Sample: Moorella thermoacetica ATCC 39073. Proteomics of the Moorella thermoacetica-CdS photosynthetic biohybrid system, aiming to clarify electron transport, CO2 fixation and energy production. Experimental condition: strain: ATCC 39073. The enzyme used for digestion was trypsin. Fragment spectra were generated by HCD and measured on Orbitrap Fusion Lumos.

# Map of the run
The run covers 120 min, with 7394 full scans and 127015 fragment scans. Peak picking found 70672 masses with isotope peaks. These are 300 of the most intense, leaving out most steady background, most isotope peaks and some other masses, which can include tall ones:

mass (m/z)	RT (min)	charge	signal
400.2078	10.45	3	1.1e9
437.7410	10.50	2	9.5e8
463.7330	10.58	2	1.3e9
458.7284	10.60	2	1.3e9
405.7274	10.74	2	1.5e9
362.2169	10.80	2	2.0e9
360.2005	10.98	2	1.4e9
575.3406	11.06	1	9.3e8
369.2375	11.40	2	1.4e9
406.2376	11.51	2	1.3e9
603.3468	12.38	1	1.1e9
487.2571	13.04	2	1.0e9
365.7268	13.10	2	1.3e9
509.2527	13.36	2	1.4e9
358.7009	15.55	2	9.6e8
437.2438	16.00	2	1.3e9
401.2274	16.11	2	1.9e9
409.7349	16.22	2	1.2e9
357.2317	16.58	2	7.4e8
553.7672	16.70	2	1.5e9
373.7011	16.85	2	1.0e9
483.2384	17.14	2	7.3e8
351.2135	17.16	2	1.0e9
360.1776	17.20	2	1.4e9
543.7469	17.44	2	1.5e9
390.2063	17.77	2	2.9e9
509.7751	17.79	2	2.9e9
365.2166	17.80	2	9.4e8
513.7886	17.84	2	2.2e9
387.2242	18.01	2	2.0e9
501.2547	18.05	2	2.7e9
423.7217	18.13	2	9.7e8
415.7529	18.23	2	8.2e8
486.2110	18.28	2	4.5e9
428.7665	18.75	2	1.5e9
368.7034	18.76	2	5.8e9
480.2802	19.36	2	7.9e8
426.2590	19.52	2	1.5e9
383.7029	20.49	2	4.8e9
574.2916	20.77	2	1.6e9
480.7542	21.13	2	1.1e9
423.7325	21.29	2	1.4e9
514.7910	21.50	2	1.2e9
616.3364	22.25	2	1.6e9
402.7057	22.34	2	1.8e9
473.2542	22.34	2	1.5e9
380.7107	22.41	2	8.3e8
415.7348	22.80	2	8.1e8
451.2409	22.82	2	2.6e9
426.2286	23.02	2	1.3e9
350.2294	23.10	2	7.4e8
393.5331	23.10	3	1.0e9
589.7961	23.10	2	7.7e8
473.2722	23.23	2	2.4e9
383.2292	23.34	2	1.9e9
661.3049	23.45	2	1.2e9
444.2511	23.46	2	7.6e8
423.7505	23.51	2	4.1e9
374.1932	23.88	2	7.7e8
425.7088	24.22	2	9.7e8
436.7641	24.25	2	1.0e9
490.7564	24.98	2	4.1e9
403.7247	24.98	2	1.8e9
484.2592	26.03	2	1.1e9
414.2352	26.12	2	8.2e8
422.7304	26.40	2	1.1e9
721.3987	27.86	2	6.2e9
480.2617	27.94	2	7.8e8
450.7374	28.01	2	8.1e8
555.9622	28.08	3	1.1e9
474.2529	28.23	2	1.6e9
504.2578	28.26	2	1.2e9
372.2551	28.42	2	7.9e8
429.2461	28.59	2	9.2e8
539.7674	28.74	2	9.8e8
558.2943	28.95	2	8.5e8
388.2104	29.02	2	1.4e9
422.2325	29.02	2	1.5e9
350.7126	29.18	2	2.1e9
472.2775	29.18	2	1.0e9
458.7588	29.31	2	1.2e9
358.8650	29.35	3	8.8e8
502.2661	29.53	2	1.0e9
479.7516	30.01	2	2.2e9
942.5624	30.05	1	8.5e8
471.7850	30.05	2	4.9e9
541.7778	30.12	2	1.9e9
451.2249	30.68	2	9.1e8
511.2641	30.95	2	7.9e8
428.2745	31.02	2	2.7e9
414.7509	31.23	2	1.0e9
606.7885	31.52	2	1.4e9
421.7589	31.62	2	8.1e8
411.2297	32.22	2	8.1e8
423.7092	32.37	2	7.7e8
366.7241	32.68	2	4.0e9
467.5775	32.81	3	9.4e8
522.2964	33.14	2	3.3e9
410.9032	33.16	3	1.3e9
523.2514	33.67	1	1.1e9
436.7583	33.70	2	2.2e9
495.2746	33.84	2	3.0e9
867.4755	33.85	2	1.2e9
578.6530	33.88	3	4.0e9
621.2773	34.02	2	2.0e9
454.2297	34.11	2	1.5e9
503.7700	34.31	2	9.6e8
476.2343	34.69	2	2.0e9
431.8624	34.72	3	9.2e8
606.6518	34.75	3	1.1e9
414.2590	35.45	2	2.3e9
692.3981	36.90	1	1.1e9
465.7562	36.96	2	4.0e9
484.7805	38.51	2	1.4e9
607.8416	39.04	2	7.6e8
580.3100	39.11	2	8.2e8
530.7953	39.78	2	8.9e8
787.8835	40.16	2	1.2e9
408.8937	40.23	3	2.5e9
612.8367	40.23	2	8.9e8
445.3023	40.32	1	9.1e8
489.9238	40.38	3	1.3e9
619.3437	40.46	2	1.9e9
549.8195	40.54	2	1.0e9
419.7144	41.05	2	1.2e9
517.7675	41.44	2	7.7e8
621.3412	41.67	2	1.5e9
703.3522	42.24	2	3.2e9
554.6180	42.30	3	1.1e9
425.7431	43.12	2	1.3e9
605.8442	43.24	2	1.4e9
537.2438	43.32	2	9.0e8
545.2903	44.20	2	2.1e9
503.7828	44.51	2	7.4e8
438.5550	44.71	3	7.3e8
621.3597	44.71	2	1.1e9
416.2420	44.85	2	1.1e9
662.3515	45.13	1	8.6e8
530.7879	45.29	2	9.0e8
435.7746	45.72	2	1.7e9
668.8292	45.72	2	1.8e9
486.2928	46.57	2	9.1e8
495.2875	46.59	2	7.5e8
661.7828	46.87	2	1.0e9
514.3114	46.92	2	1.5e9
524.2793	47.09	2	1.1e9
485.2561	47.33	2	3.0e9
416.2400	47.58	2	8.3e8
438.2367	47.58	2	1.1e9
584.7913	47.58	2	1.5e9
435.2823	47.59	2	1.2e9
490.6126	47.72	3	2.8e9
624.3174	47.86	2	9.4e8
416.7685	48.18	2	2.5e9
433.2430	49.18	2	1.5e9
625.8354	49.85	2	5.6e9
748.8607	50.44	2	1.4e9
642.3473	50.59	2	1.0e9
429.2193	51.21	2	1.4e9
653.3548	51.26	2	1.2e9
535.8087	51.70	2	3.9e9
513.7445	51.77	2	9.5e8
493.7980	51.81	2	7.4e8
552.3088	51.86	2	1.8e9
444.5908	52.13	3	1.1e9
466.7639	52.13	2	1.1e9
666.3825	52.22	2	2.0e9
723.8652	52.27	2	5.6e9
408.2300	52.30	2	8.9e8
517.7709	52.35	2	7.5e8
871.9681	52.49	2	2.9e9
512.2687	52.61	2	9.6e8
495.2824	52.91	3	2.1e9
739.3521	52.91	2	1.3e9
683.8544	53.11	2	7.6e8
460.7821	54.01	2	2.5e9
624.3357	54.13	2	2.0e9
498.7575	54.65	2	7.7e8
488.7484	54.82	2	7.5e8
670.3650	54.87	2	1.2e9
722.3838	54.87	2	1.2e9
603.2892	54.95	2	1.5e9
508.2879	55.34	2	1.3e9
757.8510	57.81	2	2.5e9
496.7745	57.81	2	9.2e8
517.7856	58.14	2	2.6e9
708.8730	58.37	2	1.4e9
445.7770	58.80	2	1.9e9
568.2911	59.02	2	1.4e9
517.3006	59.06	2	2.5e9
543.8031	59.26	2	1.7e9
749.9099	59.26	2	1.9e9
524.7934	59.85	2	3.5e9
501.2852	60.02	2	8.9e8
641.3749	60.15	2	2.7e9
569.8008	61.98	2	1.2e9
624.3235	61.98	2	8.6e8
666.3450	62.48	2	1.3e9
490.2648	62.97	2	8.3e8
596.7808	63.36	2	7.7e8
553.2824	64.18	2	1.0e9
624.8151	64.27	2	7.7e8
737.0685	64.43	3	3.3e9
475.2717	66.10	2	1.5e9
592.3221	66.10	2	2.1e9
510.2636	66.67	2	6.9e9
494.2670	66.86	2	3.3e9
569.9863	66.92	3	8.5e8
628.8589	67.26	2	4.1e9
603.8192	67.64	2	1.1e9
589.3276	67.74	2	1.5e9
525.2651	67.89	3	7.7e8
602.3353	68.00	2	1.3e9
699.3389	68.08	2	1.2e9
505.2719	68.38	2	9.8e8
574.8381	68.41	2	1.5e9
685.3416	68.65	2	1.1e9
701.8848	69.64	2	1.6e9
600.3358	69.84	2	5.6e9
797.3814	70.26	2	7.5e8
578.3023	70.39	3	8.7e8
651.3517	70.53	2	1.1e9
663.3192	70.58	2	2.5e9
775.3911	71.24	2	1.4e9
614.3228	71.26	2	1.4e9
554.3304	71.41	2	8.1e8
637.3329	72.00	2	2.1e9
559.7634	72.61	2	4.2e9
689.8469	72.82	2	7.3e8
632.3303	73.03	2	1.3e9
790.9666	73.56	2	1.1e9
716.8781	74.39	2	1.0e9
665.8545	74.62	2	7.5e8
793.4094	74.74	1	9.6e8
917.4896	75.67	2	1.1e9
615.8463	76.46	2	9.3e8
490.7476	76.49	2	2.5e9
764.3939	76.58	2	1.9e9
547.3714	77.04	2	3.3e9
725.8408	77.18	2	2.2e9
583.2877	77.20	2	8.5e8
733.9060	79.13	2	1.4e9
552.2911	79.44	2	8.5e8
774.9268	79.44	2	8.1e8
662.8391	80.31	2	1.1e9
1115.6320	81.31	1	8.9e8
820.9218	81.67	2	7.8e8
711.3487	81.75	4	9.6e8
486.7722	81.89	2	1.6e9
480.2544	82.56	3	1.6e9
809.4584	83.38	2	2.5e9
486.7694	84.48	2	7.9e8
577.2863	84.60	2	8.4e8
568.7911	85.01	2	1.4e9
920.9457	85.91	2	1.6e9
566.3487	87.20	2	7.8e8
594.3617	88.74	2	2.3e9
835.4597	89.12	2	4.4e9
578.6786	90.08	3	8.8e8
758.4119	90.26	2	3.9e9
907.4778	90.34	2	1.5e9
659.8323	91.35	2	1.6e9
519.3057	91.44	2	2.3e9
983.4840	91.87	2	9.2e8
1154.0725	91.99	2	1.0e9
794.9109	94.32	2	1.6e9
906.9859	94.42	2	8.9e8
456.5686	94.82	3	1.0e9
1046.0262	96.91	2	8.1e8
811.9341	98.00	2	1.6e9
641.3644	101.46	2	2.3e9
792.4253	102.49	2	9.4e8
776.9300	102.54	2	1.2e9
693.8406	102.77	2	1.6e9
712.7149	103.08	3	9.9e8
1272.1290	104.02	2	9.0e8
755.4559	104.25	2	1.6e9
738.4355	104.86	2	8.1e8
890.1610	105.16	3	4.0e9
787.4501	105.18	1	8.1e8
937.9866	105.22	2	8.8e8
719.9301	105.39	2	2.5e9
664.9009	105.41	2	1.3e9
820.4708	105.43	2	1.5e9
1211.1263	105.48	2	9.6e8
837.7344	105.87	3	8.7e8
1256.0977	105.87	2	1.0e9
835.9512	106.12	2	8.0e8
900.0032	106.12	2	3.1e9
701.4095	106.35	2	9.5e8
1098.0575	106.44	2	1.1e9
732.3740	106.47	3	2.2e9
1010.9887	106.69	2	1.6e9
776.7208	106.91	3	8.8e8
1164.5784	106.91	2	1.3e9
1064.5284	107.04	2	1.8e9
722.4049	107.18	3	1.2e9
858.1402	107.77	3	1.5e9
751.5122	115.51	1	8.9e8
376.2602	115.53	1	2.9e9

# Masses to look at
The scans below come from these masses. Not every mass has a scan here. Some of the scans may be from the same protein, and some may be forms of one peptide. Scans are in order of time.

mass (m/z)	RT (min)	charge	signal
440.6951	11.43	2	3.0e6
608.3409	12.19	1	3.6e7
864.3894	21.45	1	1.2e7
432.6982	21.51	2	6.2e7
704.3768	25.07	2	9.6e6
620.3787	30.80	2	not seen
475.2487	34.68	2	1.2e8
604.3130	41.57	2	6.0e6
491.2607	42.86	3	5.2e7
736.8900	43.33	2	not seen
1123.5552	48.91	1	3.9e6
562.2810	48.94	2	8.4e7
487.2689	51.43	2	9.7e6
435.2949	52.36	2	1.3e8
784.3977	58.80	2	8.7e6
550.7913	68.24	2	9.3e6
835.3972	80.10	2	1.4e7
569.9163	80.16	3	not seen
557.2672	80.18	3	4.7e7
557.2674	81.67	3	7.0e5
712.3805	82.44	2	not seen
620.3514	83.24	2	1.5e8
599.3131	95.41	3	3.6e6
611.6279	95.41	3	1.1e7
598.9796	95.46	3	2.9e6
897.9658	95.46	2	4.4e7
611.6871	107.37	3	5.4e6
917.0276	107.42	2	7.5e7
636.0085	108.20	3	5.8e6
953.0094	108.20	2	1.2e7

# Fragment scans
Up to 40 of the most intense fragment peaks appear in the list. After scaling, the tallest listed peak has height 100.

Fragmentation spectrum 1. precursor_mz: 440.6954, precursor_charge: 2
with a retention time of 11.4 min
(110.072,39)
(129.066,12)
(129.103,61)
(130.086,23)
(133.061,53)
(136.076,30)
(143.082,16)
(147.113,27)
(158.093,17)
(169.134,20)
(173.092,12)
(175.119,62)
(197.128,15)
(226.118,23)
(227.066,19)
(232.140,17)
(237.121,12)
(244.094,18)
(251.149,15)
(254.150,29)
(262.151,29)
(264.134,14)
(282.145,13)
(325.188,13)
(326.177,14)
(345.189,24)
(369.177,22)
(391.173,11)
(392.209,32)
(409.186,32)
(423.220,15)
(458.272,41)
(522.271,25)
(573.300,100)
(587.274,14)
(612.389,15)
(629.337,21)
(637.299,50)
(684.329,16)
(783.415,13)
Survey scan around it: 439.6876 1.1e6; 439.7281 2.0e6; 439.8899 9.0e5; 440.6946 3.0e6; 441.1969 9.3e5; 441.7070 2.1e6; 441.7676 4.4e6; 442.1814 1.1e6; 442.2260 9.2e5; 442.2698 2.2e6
Call: DQDIM[+15.9949]SR (99%)
Protein: Adenylosuccinate lyase (Moth_2052, Q2RGU1)
Assignments:
y5-64: 573.300
y1: 175.119
y5: 637.299
y4-64: 458.272
y3: 409.186
y2: 262.151
y4: 522.271
y3-64: 345.189
b2-17: 227.066
b2: 244.094
y1-17: 158.093
y3-18: 391.173

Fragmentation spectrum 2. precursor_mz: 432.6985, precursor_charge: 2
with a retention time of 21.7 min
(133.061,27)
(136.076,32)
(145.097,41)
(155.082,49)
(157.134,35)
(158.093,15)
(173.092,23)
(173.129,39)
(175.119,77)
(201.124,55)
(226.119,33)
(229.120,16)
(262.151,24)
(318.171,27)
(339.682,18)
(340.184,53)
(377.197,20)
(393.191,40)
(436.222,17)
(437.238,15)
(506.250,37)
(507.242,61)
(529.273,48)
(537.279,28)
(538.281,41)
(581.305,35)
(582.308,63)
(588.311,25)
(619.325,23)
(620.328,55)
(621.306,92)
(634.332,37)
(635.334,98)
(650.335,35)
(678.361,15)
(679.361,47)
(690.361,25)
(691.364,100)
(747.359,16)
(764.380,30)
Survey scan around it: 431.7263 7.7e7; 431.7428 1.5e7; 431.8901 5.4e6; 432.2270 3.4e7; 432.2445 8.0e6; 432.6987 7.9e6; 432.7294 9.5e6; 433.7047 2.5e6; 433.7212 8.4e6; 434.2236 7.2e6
Compared with scan 1, the neutral mass is about 15.99 Da lighter. Shared peaks include that scan's y1 and y2. Shifted by that mass: that scan's y3 to 393.191, y5 to 621.306.
Call: DQDIMSR (95%)
Protein: Adenylosuccinate lyase (Moth_2052, Q2RGU1)
Assignments:
y5: 621.306
y1: 175.119
y3: 393.191
y2: 262.151
y1-17: 158.093

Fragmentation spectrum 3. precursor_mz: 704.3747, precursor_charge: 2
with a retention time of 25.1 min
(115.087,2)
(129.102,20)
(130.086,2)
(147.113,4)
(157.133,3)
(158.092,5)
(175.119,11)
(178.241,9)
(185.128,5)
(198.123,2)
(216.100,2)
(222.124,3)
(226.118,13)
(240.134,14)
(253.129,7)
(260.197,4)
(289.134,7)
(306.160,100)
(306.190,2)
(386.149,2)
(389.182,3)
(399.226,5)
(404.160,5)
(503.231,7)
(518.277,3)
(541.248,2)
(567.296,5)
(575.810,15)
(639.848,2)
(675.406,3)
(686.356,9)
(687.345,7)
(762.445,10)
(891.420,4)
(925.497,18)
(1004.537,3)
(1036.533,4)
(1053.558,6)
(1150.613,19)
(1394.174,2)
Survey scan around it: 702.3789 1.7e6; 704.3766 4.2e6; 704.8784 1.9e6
Call: EKPQYSSSQLLK (90%)
Protein: YutG/PgpA domain-containing protein (Moth_2001, Q2RGZ2)
Assignments:
y1-18: 129.102
y10: 1150.613
y8: 925.497
y10(2+): 575.810
b2-18: 240.134
y7: 762.445
y9: 1053.558
y10-17(2+): 567.296
y9-17: 1036.533
y1: 147.113
y2: 260.197
y6: 675.406
y9-18(2+): 518.277
internal PQY: 389.182
y1-17: 130.086
y11(2+): 639.848

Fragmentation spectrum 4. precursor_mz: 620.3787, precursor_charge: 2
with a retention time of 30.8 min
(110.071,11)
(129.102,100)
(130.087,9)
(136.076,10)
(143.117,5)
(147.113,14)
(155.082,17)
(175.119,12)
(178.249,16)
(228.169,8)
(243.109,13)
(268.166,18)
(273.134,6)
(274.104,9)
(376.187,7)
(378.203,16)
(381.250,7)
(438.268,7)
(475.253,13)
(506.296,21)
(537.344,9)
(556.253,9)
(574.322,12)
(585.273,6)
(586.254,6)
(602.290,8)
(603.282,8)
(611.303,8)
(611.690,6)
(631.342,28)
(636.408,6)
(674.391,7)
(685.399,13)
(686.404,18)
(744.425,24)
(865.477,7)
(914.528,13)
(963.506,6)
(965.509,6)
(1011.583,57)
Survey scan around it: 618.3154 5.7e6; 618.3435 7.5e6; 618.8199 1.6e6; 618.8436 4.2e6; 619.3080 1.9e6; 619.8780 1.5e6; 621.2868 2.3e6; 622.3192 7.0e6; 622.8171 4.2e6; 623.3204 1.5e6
Call: VKPGIIGVVNDK via the M+1 peak (99%)
Protein: YutG/PgpA domain-containing protein (Moth_2001, Q2RGZ2)
Assignments:
y1-18: 129.102
y10: 1011.583
y6: 631.342
y7: 744.425
y10(2+): 506.296
internal PGI: 268.166
y1: 147.113
y9: 914.528
y4: 475.253
y5: 574.322
internal PGIIGV: 537.344
y1-17: 130.087
b2: 228.169
y3: 376.187
internal PGII: 381.250

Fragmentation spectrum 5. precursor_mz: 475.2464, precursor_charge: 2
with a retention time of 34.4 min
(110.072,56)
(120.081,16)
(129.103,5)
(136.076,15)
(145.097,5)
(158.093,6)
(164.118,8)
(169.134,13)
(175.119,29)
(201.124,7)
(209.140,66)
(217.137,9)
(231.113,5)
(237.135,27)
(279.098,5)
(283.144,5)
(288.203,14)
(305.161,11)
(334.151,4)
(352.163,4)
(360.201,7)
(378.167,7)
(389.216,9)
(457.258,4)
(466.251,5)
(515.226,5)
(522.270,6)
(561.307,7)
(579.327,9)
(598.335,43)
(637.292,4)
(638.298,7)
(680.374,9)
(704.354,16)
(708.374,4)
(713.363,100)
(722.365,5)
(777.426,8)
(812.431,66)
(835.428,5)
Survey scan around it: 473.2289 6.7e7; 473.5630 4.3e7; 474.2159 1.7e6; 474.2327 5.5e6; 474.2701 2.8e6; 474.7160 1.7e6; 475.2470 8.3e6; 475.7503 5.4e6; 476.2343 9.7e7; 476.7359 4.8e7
Call: HVDYIFR (99%)
Protein: Adenylosuccinate lyase (Moth_2052, Q2RGU1)
Assignments:
y5: 713.363
y6: 812.431
a2: 209.140
imm H: 110.072
y4: 598.335
y1: 175.119
b2: 237.135
imm F: 120.081
imm Y: 136.076
y2-17: 305.161
internal VDY: 378.167
y1-17: 158.093
b4: 515.226
internal DY: 279.098
b3: 352.163
b3-18: 334.151

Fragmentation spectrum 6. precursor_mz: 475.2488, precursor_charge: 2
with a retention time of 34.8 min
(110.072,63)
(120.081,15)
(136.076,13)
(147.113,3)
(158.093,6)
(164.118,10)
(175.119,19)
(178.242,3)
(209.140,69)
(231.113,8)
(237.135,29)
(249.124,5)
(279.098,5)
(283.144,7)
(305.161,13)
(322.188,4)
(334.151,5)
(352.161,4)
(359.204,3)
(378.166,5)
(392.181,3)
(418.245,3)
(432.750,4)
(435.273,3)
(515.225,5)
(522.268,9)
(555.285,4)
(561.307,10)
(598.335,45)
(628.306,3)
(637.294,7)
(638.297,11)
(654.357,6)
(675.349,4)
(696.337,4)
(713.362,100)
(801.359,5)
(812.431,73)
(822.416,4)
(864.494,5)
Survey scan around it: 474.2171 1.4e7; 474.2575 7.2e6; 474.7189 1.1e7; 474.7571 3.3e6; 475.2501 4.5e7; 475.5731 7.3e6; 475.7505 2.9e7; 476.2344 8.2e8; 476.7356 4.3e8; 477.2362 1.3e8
Same precursor as scan 5 and at about the same time. Recurring here: scan 5's b2, b3, b4, y1, y4, y5 and y6.
Call: HVDYIFR (99%)
Protein: Adenylosuccinate lyase (Moth_2052, Q2RGU1)
Assignments:
y5: 713.362
y6: 812.431
a2: 209.140
imm H: 110.072
y4: 598.335
b2: 237.135
y1: 175.119
imm F: 120.081
imm Y: 136.076
y2-17: 305.161
y1-17: 158.093
internal VDY: 378.166
b3-18: 334.151
internal DY: 279.098
b4: 515.225
b3: 352.161
y2: 322.188
y5-17: 696.337
internal DYI: 392.181
b5: 628.306
y3: 435.273
y3-17: 418.245

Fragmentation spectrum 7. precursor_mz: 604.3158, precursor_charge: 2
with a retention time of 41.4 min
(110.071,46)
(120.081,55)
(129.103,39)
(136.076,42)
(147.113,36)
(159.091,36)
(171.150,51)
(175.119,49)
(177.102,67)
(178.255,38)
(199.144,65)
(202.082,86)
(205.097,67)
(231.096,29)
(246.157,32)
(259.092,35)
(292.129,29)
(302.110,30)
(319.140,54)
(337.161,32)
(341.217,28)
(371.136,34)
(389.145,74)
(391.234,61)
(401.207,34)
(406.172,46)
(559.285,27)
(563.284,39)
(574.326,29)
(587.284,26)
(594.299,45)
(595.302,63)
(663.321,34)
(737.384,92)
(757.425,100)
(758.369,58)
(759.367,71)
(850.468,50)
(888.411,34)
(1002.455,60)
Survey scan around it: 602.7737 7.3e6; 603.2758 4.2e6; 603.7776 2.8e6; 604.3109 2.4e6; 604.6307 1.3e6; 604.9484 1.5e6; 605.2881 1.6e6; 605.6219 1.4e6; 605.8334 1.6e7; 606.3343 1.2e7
Call: EEVLYQEAVK (99%)
Protein: DUF218 domain-containing protein (Moth_1019, Q2RJQ6)
Assignments:
y6: 737.384
p-18(2+): 595.302
y7: 850.468
imm Y: 136.076
y1-18: 129.103
y1: 147.113
b2: 259.092
y5: 574.326
a2: 231.096

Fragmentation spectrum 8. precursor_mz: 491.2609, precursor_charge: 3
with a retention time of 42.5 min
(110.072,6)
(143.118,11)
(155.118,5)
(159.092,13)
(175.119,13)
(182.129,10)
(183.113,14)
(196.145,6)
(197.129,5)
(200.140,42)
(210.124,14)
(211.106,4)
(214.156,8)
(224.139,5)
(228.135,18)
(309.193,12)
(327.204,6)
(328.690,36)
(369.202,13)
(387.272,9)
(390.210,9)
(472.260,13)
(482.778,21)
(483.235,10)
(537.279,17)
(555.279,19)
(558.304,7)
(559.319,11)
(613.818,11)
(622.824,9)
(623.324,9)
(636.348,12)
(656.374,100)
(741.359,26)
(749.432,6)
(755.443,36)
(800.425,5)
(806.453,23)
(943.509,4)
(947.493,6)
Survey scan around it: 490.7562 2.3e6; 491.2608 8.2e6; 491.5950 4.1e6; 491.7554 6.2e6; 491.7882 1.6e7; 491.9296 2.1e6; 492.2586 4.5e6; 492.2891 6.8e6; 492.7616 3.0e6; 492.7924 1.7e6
Call: NLEATHGLVFSQR (99%)
Protein: Adenylosuccinate lyase (Moth_2052, Q2RGU1)
Assignments:
a2: 200.140
y7: 806.453
b2: 228.135
y4: 537.279
b2-18: 210.124
y8(2+): 472.260
y1: 175.119
y5: 636.348
y11-18(2+): 613.818
y11(2+) 13C: 623.324
y3: 390.210
y11(2+): 622.824
y10(2+): 558.304
imm H: 110.072
y6: 749.432
y8: 943.509
b2-17: 211.106
Probable second peptide in the scan: QVVPGDVLR (2+), giving b3 327.204, y3 387.272, y5 559.319, y6 656.374, y7 755.443

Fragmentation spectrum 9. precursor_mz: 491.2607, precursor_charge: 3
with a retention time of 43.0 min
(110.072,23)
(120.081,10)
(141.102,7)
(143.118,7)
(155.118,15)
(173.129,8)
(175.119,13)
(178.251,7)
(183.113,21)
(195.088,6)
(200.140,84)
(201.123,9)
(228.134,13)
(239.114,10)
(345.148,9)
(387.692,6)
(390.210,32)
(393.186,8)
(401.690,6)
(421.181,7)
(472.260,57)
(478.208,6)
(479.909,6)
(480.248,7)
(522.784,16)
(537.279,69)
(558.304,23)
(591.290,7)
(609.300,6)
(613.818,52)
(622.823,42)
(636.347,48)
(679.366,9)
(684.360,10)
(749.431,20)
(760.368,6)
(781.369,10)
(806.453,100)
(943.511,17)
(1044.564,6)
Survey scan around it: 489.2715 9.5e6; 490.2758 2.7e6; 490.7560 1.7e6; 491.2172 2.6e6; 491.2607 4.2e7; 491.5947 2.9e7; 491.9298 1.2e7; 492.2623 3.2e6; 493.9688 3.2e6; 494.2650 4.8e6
Same precursor as scan 8 and at about the same time. Recurring here: that scan's y4, y5, y6, y7, y8, y8(2+), y10(2+) and y11(2+).
Call: NLEATHGLVFSQR (99%)
Protein: Adenylosuccinate lyase (Moth_2052, Q2RGU1)
Assignments:
y7: 806.453
a2: 200.140
y4: 537.279
y8(2+): 472.260
y11-18(2+): 613.818
y5: 636.347
y11(2+): 622.823
y3: 390.210
y10(2+): 558.304
imm H: 110.072
y6: 749.431
y8: 943.511
y9(2+): 522.784
b2: 228.134
y1: 175.119
internal TH: 239.114
imm F: 120.081
y12(2+): 679.366
internal HG: 195.088
y9: 1044.564

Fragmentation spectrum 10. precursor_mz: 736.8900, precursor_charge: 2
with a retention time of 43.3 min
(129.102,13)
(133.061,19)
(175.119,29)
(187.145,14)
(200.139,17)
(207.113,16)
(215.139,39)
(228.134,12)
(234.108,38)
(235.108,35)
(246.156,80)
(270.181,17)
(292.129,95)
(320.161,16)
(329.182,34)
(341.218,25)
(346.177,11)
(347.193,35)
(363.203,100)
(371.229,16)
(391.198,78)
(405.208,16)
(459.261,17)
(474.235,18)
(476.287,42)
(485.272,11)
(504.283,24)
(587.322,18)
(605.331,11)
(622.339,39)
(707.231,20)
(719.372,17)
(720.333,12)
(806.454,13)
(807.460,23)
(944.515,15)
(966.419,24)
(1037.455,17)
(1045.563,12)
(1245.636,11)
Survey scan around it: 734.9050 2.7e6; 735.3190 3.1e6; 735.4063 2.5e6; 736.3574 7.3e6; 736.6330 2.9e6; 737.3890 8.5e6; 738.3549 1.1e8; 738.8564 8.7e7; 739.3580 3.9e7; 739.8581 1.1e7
Call: NLEATHGLVFSQR via the M+1 peak (30%)
Protein: Adenylosuccinate lyase (Moth_2052, Q2RGU1), if the peptide is right
Assignments:
a3: 329.182
y1: 175.119
y7 13C: 807.460
a2: 200.139
y7: 806.454
b2: 228.134

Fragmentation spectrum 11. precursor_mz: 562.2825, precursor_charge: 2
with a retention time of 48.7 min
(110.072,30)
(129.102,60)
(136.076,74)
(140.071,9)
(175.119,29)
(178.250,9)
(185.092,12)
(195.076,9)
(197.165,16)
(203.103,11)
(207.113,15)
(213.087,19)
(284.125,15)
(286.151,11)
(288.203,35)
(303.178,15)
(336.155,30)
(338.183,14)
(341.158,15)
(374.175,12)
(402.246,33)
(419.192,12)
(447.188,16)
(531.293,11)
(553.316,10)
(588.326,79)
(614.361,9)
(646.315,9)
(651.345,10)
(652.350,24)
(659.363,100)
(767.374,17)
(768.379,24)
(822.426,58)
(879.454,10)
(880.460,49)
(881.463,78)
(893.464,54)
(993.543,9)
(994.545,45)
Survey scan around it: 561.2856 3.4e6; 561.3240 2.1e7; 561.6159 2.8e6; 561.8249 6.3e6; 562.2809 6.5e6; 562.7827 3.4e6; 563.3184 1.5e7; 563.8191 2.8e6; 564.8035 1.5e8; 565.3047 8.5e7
Call: ETAYAWVQR (99%)
Protein: Adenylosuccinate lyase (Moth_2052, Q2RGU1)
Assignments:
y5: 659.363
y4: 588.326
imm Y: 136.076
y6: 822.426
y7: 893.464
y3: 402.246
internal TAY: 336.155
y1: 175.119
b2-18: 213.087
b4-18: 447.188
y2: 303.178
b3-18: 284.125
y2-17: 286.151
a2: 203.103

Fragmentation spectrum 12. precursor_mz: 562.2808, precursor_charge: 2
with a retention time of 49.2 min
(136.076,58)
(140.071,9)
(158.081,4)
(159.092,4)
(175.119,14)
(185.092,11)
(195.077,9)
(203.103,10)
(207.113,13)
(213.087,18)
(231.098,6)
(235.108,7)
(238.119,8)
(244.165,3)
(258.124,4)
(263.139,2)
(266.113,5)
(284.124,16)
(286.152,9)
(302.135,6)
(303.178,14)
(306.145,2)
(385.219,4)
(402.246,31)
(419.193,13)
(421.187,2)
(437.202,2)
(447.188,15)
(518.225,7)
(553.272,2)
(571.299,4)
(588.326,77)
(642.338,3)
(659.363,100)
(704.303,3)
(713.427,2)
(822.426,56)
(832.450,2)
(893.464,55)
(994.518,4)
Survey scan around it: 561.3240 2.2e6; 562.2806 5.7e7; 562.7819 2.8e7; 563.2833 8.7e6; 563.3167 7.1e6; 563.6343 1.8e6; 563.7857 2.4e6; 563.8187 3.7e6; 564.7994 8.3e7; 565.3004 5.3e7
Same precursor as scan 11 and at about the same time. Recurring here: scan 11's y1, y2, y3, y4, y5, y6 and y7.
Call: ETAYAWVQR (99%)
Protein: Adenylosuccinate lyase (Moth_2052, Q2RGU1)
Assignments:
y5: 659.363
y4: 588.326
imm Y: 136.076
y6: 822.426
y7: 893.464
y3: 402.246
b2-18: 213.087
b3-18: 284.124
b4-18: 447.188
y2: 303.178
y1: 175.119
internal AY-28: 207.113
a2: 203.103
y2-17: 286.152
internal AY: 235.108
b5-18: 518.225
b2: 231.098
b3: 302.135
y8: 994.518
imm W: 159.092
internal AW: 258.124
y4-17: 571.299
y3-17: 385.219
b6-18: 704.303
y5-17: 642.338
internal AYA: 306.145
internal YAW: 421.187
p-18(2+): 553.272

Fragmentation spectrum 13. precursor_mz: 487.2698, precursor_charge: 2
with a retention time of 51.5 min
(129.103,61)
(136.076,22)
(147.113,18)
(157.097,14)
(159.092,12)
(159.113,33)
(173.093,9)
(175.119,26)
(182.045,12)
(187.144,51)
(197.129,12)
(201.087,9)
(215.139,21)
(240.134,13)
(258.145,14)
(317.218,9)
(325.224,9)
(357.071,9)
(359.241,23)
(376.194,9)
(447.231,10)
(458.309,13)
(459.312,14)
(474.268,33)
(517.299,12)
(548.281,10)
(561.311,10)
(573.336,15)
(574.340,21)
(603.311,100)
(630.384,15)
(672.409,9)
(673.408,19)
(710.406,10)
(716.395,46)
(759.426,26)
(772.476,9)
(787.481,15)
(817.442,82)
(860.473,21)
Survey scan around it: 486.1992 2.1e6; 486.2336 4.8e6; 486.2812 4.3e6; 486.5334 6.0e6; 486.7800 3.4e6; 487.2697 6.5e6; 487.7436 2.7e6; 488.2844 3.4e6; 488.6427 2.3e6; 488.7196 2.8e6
Call: GVTLEDIAR (99%)
Protein: YutG/PgpA domain-containing protein (Moth_2001, Q2RGZ2)
Assignments:
y5: 603.311
y7: 817.442
a2: 129.103
y6: 716.395
y4: 474.268
y1: 175.119
y3: 359.241
b3: 258.145
b2: 157.097
b3-18: 240.134
Probable second peptide in the scan: LTELADALK (2+), giving y1 147.113, b2 215.139, y5 517.299, y6 630.384, y7 759.426, y8 860.473

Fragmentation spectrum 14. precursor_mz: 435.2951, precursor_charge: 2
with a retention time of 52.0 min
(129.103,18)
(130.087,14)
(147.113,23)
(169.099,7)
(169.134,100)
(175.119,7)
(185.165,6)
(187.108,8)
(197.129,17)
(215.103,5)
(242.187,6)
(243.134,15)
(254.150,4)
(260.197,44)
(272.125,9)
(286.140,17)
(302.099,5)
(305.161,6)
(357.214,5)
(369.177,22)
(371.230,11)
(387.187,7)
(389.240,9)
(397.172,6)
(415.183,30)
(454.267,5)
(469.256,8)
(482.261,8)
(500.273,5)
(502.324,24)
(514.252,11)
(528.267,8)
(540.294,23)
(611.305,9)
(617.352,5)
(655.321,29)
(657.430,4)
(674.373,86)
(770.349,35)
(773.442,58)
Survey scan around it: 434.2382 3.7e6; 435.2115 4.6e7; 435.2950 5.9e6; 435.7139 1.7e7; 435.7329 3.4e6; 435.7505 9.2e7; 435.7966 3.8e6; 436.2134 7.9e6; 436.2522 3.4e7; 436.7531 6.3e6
Call: VLLALVNK (50%) or VLIIIGNK (40%)
More than one sequence is compatible with the scan.
Protein: Adenylosuccinate lyase (Moth_2052, Q2RGU1), if the peptide is right
Assignments (top candidate):
y1: 147.113
y1-18: 129.103
y1-17: 130.087
a2: 185.165
y6: 657.430
Probable second peptide in the scan: VDDAFFR (2+), giving y1 175.119, b2 215.103, y3 469.256, y4 540.294, y5 655.321, y6 770.349

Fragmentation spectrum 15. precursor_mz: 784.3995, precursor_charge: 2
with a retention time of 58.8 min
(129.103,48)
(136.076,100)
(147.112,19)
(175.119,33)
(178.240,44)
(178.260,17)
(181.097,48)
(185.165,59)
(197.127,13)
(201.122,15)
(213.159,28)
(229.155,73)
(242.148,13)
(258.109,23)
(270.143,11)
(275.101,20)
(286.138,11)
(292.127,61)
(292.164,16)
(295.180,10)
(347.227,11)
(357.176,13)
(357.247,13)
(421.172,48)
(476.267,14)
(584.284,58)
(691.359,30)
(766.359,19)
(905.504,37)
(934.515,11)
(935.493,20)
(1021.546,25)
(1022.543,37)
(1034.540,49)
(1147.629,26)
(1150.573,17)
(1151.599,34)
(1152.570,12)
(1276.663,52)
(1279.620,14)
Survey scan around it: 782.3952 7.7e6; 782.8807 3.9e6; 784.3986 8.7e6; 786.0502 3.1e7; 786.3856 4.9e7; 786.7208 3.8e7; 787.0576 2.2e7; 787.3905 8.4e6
Call: YQEIETLSQESLK (99%)
Protein: DUF218 domain-containing protein (Moth_1019, Q2RJQ6)
Assignments:
imm Y: 136.076
b2: 292.127
y11: 1276.663
y9: 1034.540
y1-18: 129.103
b3: 421.172
y8: 905.504
y6: 691.359
y10: 1147.629
b2-17: 275.101
y1: 147.112
y4: 476.267
y3: 347.227

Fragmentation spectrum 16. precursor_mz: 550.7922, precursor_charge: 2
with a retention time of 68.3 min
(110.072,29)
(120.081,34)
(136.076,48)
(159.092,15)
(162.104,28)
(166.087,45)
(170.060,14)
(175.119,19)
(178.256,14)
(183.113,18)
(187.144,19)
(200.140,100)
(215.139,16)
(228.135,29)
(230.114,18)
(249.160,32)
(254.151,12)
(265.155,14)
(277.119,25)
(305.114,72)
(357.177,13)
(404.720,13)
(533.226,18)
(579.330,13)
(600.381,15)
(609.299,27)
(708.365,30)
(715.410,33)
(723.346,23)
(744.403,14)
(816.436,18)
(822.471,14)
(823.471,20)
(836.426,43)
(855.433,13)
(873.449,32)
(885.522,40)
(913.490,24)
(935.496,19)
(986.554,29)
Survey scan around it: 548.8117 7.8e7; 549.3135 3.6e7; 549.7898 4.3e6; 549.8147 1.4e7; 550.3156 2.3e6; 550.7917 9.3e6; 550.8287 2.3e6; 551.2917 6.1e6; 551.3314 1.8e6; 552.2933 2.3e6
Relative to scan 9, this peptide measures about 371.19 Da lighter. Shared peaks include that scan's b2. Moved by the same mass: scan 9's y4 to 166.087 (y1 here), y5 to 265.155 (y2 here).
Call: NLEATHGLVF (99%)
Protein: Adenylosuccinate lyase (Moth_2052, Q2RGU1)
Assignments:
a2: 200.140
y1: 166.087
b8: 836.426
imm F: 120.081
y8: 873.449
imm H: 110.072
b2: 228.135
b7: 723.346
b9: 935.496
y2: 265.155
y7: 744.403
b3: 357.177
y8-18: 855.433

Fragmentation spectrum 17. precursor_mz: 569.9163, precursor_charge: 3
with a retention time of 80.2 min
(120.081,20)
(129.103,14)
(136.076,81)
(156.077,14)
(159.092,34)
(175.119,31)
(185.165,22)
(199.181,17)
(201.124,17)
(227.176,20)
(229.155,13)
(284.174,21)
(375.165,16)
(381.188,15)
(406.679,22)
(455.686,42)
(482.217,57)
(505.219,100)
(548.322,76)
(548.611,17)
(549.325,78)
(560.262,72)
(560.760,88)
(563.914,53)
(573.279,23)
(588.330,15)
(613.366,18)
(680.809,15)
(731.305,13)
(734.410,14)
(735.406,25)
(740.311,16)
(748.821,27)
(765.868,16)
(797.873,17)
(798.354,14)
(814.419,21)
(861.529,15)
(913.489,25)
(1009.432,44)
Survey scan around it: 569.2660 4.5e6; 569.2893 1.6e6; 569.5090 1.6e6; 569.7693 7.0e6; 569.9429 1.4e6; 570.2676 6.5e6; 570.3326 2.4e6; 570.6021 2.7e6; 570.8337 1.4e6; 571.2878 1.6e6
Call: none found

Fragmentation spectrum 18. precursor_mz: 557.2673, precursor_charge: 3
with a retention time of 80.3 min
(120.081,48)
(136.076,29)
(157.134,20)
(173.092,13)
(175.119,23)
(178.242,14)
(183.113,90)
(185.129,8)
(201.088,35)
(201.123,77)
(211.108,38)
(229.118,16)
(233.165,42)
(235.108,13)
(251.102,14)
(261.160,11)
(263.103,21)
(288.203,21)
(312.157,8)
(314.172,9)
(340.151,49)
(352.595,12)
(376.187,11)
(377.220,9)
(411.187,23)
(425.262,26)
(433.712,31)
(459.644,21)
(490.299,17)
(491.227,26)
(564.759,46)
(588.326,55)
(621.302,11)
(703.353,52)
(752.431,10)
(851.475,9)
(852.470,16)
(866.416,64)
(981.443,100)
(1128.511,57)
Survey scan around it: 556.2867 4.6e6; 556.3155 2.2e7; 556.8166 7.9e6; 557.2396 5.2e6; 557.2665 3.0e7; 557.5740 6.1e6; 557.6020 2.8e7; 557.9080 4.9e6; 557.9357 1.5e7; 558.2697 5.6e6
Call: EVEALFDYDYHLR (99%)
Protein: Adenylosuccinate lyase (Moth_2052, Q2RGU1)
Assignments:
y7: 981.443
a2: 201.123
y6: 866.416
y8: 1128.511
y4: 588.326
y5: 703.353
b3-18: 340.151
imm F: 120.081
y8(2+): 564.759
internal LF-28: 233.165
b2-18: 211.108
internal EA: 201.088
y6(2+): 433.712
imm Y: 136.076
y3: 425.262
y7(2+): 491.227
b4-18: 411.187
y1: 175.119
internal FD: 263.103
y2: 288.203
internal AL-28: 157.134
b2: 229.118
internal FD-28: 235.108
internal EA-28: 173.092
internal LFD: 376.187
internal LF: 261.160
y9(2+): 621.302
internal EAL: 314.172
internal AL: 185.129

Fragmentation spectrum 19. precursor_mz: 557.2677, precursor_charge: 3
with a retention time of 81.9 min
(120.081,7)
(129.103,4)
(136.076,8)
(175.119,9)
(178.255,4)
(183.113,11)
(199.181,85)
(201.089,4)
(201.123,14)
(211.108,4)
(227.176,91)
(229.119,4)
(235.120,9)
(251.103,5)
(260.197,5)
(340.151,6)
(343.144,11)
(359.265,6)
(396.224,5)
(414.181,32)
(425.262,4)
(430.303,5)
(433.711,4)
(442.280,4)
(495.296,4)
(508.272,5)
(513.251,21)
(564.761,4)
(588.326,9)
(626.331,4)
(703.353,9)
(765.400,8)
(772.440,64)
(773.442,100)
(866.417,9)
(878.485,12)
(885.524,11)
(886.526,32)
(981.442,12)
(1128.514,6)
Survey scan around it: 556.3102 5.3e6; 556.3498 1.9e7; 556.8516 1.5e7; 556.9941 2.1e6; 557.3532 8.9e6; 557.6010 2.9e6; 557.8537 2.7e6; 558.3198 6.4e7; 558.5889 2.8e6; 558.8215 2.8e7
Same precursor as scan 18, but 2 min later. The peaks in common include that scan's y3, y4, y5, y6, y6(2+), y7, y8 and y8(2+).
Call: EVEALFDYDYHLR (99%)
Protein: Adenylosuccinate lyase (Moth_2052, Q2RGU1)
Assignments:
a2: 201.123
y7: 981.442
y5: 703.353
y4: 588.326
y1: 175.119
y6: 866.417
imm Y: 136.076
imm F: 120.081
y8: 1128.514
b3-18: 340.151
b2: 229.119
y6(2+): 433.711
y8(2+): 564.761
b2-18: 211.108
y3: 425.262

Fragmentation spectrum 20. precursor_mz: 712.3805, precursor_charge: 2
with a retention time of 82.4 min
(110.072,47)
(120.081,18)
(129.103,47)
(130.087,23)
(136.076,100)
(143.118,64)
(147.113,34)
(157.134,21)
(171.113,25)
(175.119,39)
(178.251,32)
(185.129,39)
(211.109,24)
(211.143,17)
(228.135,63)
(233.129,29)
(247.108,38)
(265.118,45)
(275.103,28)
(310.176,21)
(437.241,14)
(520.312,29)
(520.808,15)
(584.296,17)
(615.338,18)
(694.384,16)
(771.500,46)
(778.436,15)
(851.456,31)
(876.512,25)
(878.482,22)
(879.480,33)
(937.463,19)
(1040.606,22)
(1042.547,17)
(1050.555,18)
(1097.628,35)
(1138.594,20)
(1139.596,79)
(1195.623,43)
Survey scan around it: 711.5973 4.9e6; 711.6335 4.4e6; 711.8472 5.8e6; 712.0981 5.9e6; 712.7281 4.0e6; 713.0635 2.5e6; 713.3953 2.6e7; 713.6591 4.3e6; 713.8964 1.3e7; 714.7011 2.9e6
Call: VQSGTVSIDEFLK via the M+1 peak (75%)
Protein: DUF218 domain-containing protein (Moth_1019, Q2RJQ6), if the peptide is right
Assignments:
b2: 228.135
y1-18: 129.103
y11: 1195.623
y1: 147.113
y7: 851.456
b2-17: 211.109
y1-17: 130.087
imm F: 120.081

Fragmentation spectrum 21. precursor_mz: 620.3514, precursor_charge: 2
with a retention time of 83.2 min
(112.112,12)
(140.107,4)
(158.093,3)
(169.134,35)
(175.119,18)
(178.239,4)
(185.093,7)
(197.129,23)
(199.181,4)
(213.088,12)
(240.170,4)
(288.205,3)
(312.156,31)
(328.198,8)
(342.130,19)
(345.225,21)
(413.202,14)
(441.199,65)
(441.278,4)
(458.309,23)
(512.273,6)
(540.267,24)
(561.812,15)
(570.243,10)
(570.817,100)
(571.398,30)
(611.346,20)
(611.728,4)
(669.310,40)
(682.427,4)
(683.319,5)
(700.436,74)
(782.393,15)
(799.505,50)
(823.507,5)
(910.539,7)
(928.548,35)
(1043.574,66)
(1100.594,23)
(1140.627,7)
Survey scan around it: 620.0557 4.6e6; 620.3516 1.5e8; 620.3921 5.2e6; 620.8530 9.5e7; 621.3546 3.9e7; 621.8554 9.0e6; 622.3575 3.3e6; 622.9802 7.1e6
Call: unidentified

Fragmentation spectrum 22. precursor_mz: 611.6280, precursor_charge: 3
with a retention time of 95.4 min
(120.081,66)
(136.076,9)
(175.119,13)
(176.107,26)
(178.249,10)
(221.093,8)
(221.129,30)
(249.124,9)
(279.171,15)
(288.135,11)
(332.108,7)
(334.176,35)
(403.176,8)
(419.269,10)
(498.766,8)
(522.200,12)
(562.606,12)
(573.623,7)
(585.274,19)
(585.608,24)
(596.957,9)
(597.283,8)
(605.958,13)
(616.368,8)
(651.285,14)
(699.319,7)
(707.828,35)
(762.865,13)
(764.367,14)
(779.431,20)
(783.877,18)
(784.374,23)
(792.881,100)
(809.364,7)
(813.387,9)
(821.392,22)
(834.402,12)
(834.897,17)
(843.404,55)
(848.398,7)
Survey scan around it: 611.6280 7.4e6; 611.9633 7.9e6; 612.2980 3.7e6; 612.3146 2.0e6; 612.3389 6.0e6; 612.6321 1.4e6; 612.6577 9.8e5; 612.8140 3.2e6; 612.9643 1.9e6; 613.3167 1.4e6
Call: FTGIIAGLNVYPENMR with a calcium ion in place of two protons (+37.947 Da); the site is not settled (40%)
Protein: Adenylosuccinate lyase (Moth_2052, Q2RGU1), if the peptide is right
Assignments:
y14(2+): 792.881
imm F: 120.081
y15(2+): 843.404
y12(2+): 707.828
a2: 221.129
y14-17(2+): 784.374
y14-18(2+): 783.877
y15-17(2+): 834.897
y11(2+): 651.285
y13(2+): 764.367
p-17(3+): 605.958
y1: 175.119
y15(3+): 562.606
y8-17(2+): 522.200
y15-18(2+): 834.402
b3-18: 288.135
imm Y: 136.076
b2: 249.124
y3-17: 403.176
y12-17(2+): 699.319

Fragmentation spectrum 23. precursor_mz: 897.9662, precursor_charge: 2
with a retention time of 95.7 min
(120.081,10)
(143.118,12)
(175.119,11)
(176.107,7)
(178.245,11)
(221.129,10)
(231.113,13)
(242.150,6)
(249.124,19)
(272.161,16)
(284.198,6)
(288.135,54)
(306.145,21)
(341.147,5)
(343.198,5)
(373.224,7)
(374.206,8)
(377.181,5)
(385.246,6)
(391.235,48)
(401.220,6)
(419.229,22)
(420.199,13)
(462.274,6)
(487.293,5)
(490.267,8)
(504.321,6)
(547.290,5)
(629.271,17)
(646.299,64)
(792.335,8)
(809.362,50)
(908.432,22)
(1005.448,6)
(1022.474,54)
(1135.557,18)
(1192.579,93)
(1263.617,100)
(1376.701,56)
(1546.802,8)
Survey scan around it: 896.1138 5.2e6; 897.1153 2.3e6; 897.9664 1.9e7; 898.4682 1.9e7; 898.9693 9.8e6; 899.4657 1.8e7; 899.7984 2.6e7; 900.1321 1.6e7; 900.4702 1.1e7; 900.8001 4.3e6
Call: FTGIIAGLNVYPENMR (99%)
Protein: Adenylosuccinate lyase (Moth_2052, Q2RGU1)
Assignments:
y11: 1263.617
y10: 1192.579
y5: 646.299
y12: 1376.701
b3-18: 288.135
y8: 1022.474
y6: 809.362
a4: 391.235
y7: 908.432
b4: 419.229
b3: 306.145
b2: 249.124
y9: 1135.557
y5-17: 629.271
internal TGI: 272.161
b2-18: 231.113
y3: 420.199
y1: 175.119
a2: 221.129
imm F: 120.081
internal LNVY: 490.267
y6-17: 792.335
y14: 1546.802
internal IAG: 242.150
y8-17: 1005.448
internal GII: 284.198
b4-18: 401.220
internal TGII: 385.246
internal NVY: 377.181
internal PEN: 341.147

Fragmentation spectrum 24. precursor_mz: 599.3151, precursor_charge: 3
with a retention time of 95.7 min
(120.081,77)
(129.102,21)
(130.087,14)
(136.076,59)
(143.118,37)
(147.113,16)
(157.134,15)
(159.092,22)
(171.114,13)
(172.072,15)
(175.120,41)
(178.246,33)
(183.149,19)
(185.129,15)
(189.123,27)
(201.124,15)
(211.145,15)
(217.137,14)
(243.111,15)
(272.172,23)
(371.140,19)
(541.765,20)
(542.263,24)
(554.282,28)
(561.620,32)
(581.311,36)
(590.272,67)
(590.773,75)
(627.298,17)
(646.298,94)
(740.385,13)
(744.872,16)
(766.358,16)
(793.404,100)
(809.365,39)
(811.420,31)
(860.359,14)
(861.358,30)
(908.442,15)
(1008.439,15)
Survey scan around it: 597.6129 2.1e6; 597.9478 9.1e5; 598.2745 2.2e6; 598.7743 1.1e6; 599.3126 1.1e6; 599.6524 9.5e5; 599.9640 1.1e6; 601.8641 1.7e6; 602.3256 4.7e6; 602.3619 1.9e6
Call: FTGIIAGLNVYPENMR via the M+1 peak (85%)
Protein: Adenylosuccinate lyase (Moth_2052, Q2RGU1)
Assignments:
y5: 646.298
imm F: 120.081
imm Y: 136.076
y1: 175.120
y6: 809.365
y7: 908.442

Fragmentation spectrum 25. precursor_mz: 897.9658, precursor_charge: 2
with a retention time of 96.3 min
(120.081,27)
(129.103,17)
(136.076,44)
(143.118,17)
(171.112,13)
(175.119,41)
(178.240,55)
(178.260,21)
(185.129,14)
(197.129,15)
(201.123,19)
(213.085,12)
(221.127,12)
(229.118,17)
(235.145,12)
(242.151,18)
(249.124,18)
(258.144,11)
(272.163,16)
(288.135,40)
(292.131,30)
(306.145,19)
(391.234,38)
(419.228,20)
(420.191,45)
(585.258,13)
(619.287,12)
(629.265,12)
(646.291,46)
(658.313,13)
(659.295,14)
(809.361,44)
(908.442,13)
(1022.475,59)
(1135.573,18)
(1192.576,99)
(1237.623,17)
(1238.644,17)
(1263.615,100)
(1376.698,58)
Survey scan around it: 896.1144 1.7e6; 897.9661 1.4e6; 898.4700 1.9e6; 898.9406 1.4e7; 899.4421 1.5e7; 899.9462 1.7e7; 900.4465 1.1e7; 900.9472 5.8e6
Same precursor as scan 23. Shared peaks include scan 23's y5, y6, y7, y8, y9, y10, y11 and y12.
Call: FTGIIAGLNVYPENMR (99%)
Protein: Adenylosuccinate lyase (Moth_2052, Q2RGU1)
Assignments:
y11: 1263.615
y10: 1192.576
y8: 1022.475
y12: 1376.698
y5: 646.291
y6: 809.361
imm Y: 136.076
y1: 175.119
b3-18: 288.135
a4: 391.234
imm F: 120.081
b4: 419.228
b3: 306.145
internal IAG: 242.151
b2: 249.124
y9: 1135.573
internal GI-28: 143.118
internal TGI: 272.163
internal IA: 185.129
internal GI: 171.112
y7: 908.442
y5-17: 629.265
a2: 221.127

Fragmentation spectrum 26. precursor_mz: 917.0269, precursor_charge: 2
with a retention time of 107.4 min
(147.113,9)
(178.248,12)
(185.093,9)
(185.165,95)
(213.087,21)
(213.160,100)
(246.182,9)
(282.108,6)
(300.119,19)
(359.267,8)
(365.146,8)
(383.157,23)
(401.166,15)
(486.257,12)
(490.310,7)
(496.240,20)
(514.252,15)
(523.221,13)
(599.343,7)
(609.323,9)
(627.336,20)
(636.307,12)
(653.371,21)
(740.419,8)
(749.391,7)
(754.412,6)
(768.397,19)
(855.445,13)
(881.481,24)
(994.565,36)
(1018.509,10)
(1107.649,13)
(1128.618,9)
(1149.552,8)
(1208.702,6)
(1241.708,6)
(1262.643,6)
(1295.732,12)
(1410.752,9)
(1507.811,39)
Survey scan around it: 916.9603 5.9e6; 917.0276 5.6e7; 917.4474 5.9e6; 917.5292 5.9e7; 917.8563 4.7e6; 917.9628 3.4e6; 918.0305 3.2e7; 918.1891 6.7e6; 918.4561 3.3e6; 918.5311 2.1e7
Call: VIIPDSTILLDYMLVK (99%)
Protein: Adenylosuccinate lyase (Moth_2052, Q2RGU1)
Assignments:
b2: 213.160
a2: 185.165
y13: 1507.811
y8: 994.565
y7: 881.481
internal PD: 213.087
y5: 653.371
internal PDSTIL: 627.336
internal PDS: 300.119
y6: 768.397
internal PDST: 401.166
internal PDSTI: 514.252
y9: 1107.649
internal LDYM: 523.221
y11: 1295.732
y2: 246.182
y12: 1410.752
internal PD-28: 185.093
y1: 147.113
y3: 359.267
y4: 490.310
internal PDS-18: 282.108
y10: 1208.702
y13(2+): 754.412

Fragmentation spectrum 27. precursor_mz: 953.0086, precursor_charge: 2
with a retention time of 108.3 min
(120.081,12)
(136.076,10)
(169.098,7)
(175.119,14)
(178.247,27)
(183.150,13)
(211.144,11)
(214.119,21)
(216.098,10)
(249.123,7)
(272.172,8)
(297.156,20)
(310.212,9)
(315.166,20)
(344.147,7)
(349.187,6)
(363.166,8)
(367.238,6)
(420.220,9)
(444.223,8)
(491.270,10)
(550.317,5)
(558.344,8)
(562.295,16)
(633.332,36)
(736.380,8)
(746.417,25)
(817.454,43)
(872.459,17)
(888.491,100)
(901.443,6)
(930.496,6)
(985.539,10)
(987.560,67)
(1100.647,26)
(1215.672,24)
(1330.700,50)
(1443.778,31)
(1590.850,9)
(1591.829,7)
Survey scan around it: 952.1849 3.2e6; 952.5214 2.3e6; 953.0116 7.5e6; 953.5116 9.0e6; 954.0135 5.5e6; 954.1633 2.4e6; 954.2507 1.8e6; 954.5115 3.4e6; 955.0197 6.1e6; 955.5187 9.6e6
Call: VNTFLDDLVAAIAAAASSR (99%)
Protein: YutG/PgpA domain-containing protein (Moth_2001, Q2RGZ2)
Assignments:
y10: 888.491
y11: 987.560
y14: 1330.700
y9: 817.454
y7: 633.332
y15: 1443.778
y12: 1100.647
y8: 746.417
y13: 1215.672
b2: 214.119
b3-18: 297.156
b3: 315.166
y6: 562.295
y1: 175.119
imm F: 120.081
internal NT: 216.098
y4: 420.220
y16: 1590.850
b4-18: 444.223
internal NTF: 363.166
internal TF: 249.123
internal LDD: 344.147
y3: 349.187

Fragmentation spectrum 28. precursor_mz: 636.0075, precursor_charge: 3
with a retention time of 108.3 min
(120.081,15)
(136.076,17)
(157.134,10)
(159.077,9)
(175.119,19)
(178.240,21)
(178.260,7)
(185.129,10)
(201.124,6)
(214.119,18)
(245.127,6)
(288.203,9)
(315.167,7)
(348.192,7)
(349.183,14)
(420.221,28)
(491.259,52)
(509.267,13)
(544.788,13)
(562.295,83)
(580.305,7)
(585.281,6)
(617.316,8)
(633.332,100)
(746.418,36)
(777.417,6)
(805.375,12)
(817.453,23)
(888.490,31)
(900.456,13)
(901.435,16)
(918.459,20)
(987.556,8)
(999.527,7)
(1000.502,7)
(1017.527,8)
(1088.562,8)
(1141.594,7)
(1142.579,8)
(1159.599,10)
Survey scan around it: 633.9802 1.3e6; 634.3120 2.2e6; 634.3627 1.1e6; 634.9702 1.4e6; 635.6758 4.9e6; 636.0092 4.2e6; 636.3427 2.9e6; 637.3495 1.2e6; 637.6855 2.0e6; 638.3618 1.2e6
Call: VNTFLDDLVAAIAAAASSR via the M+1 peak (99%)
Protein: YutG/PgpA domain-containing protein (Moth_2001, Q2RGZ2)
Assignments:
y7: 633.332
y6: 562.295
y5: 491.259
y8: 746.418
y10: 888.490
y4: 420.221
y9: 817.453
b8: 918.459
y1: 175.119
b2: 214.119
b8-17: 901.435
imm F: 120.081
y3: 349.183
b8-18: 900.456
b7: 805.375
internal AI-28: 157.134
b11: 1159.599
internal AI: 185.129
internal AS: 159.077
b9: 1017.527
b11-17: 1142.579
b10: 1088.562
y11: 987.556
b9-17: 1000.502
b11-18: 1141.594
b3: 315.167
y2-17: 245.127

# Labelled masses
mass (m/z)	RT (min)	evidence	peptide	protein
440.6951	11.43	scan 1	DQDIM[+15.9949]SR	Adenylosuccinate lyase (Q2RGU1)
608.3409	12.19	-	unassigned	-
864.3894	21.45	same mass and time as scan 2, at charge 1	DQDIMSR	Adenylosuccinate lyase (Q2RGU1)
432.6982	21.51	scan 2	DQDIMSR	Adenylosuccinate lyase (Q2RGU1)
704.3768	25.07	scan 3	EKPQYSSSQLLK	YutG/PgpA domain-containing protein (Q2RGZ2)
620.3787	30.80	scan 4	VKPGIIGVVNDK via the M+1 peak	YutG/PgpA domain-containing protein (Q2RGZ2)
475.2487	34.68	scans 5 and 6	HVDYIFR	Adenylosuccinate lyase (Q2RGU1)
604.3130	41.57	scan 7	EEVLYQEAVK	DUF218 domain-containing protein (Q2RJQ6)
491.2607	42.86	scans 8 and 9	NLEATHGLVFSQR	Adenylosuccinate lyase (Q2RGU1)
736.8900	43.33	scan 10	NLEATHGLVFSQR via the M+1 peak (only a guess)	Adenylosuccinate lyase (Q2RGU1), if the peptide is right
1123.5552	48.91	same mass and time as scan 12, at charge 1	ETAYAWVQR	Adenylosuccinate lyase (Q2RGU1)
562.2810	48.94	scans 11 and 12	ETAYAWVQR	Adenylosuccinate lyase (Q2RGU1)
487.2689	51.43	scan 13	GVTLEDIAR	YutG/PgpA domain-containing protein (Q2RGZ2)
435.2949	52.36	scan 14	VLLALVNK (uncertain)	Adenylosuccinate lyase (Q2RGU1), if the peptide is right
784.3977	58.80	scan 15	YQEIETLSQESLK	DUF218 domain-containing protein (Q2RJQ6)
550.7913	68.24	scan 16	NLEATHGLVF	Adenylosuccinate lyase (Q2RGU1)
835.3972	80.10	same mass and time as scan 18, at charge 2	EVEALFDYDYHLR	Adenylosuccinate lyase (Q2RGU1)
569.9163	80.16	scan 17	unassigned	-
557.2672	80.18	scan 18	EVEALFDYDYHLR	Adenylosuccinate lyase (Q2RGU1)
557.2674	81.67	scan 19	EVEALFDYDYHLR	Adenylosuccinate lyase (Q2RGU1)
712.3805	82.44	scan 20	VQSGTVSIDEFLK via the M+1 peak (uncertain)	DUF218 domain-containing protein (Q2RJQ6), if the peptide is right
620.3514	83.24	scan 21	unassigned	-
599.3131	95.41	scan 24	FTGIIAGLNVYPENMR via the M+1 peak	Adenylosuccinate lyase (Q2RGU1)
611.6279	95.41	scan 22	FTGIIAGLNVYPENMR with a calcium ion in place of two protons (+37.947 Da) (unlocalised) (only a guess)	Adenylosuccinate lyase (Q2RGU1), if the peptide is right
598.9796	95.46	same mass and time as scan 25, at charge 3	FTGIIAGLNVYPENMR	Adenylosuccinate lyase (Q2RGU1)
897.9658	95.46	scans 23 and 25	FTGIIAGLNVYPENMR	Adenylosuccinate lyase (Q2RGU1)
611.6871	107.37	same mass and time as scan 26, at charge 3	VIIPDSTILLDYMLVK	Adenylosuccinate lyase (Q2RGU1)
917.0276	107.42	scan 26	VIIPDSTILLDYMLVK	Adenylosuccinate lyase (Q2RGU1)
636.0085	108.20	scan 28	VNTFLDDLVAAIAAAASSR via the M+1 peak	YutG/PgpA domain-containing protein (Q2RGZ2)
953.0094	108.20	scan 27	VNTFLDDLVAAIAAAASSR	YutG/PgpA domain-containing protein (Q2RGZ2)

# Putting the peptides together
- Scans 1, 2, 5, 6, 8, 9, 11, 12, 16, 18, 19, 23, 24, 25 and 26: 8 peptides of Adenylosuccinate lyase (Moth_2052, Q2RGU1). These scans cover residues 311-342, 344-356, 369-377, 396-402 and 407-426 of its 431 residues. Scans 10, 14 and 22 may belong here too.
- Scans 3, 4, 13, 27 and 28: 4 peptides of YutG/PgpA domain-containing protein (Moth_2001, Q2RGZ2). These scans cover residues 8-19, 30-38, 131-142 and 147-165 of its 177 residues.
- Scans 7 and 15: 2 peptides of DUF218 domain-containing protein (Moth_1019, Q2RJQ6). These scans cover residues 322-331 and 345-357 of its 461 residues. Scan 20 may belong here too.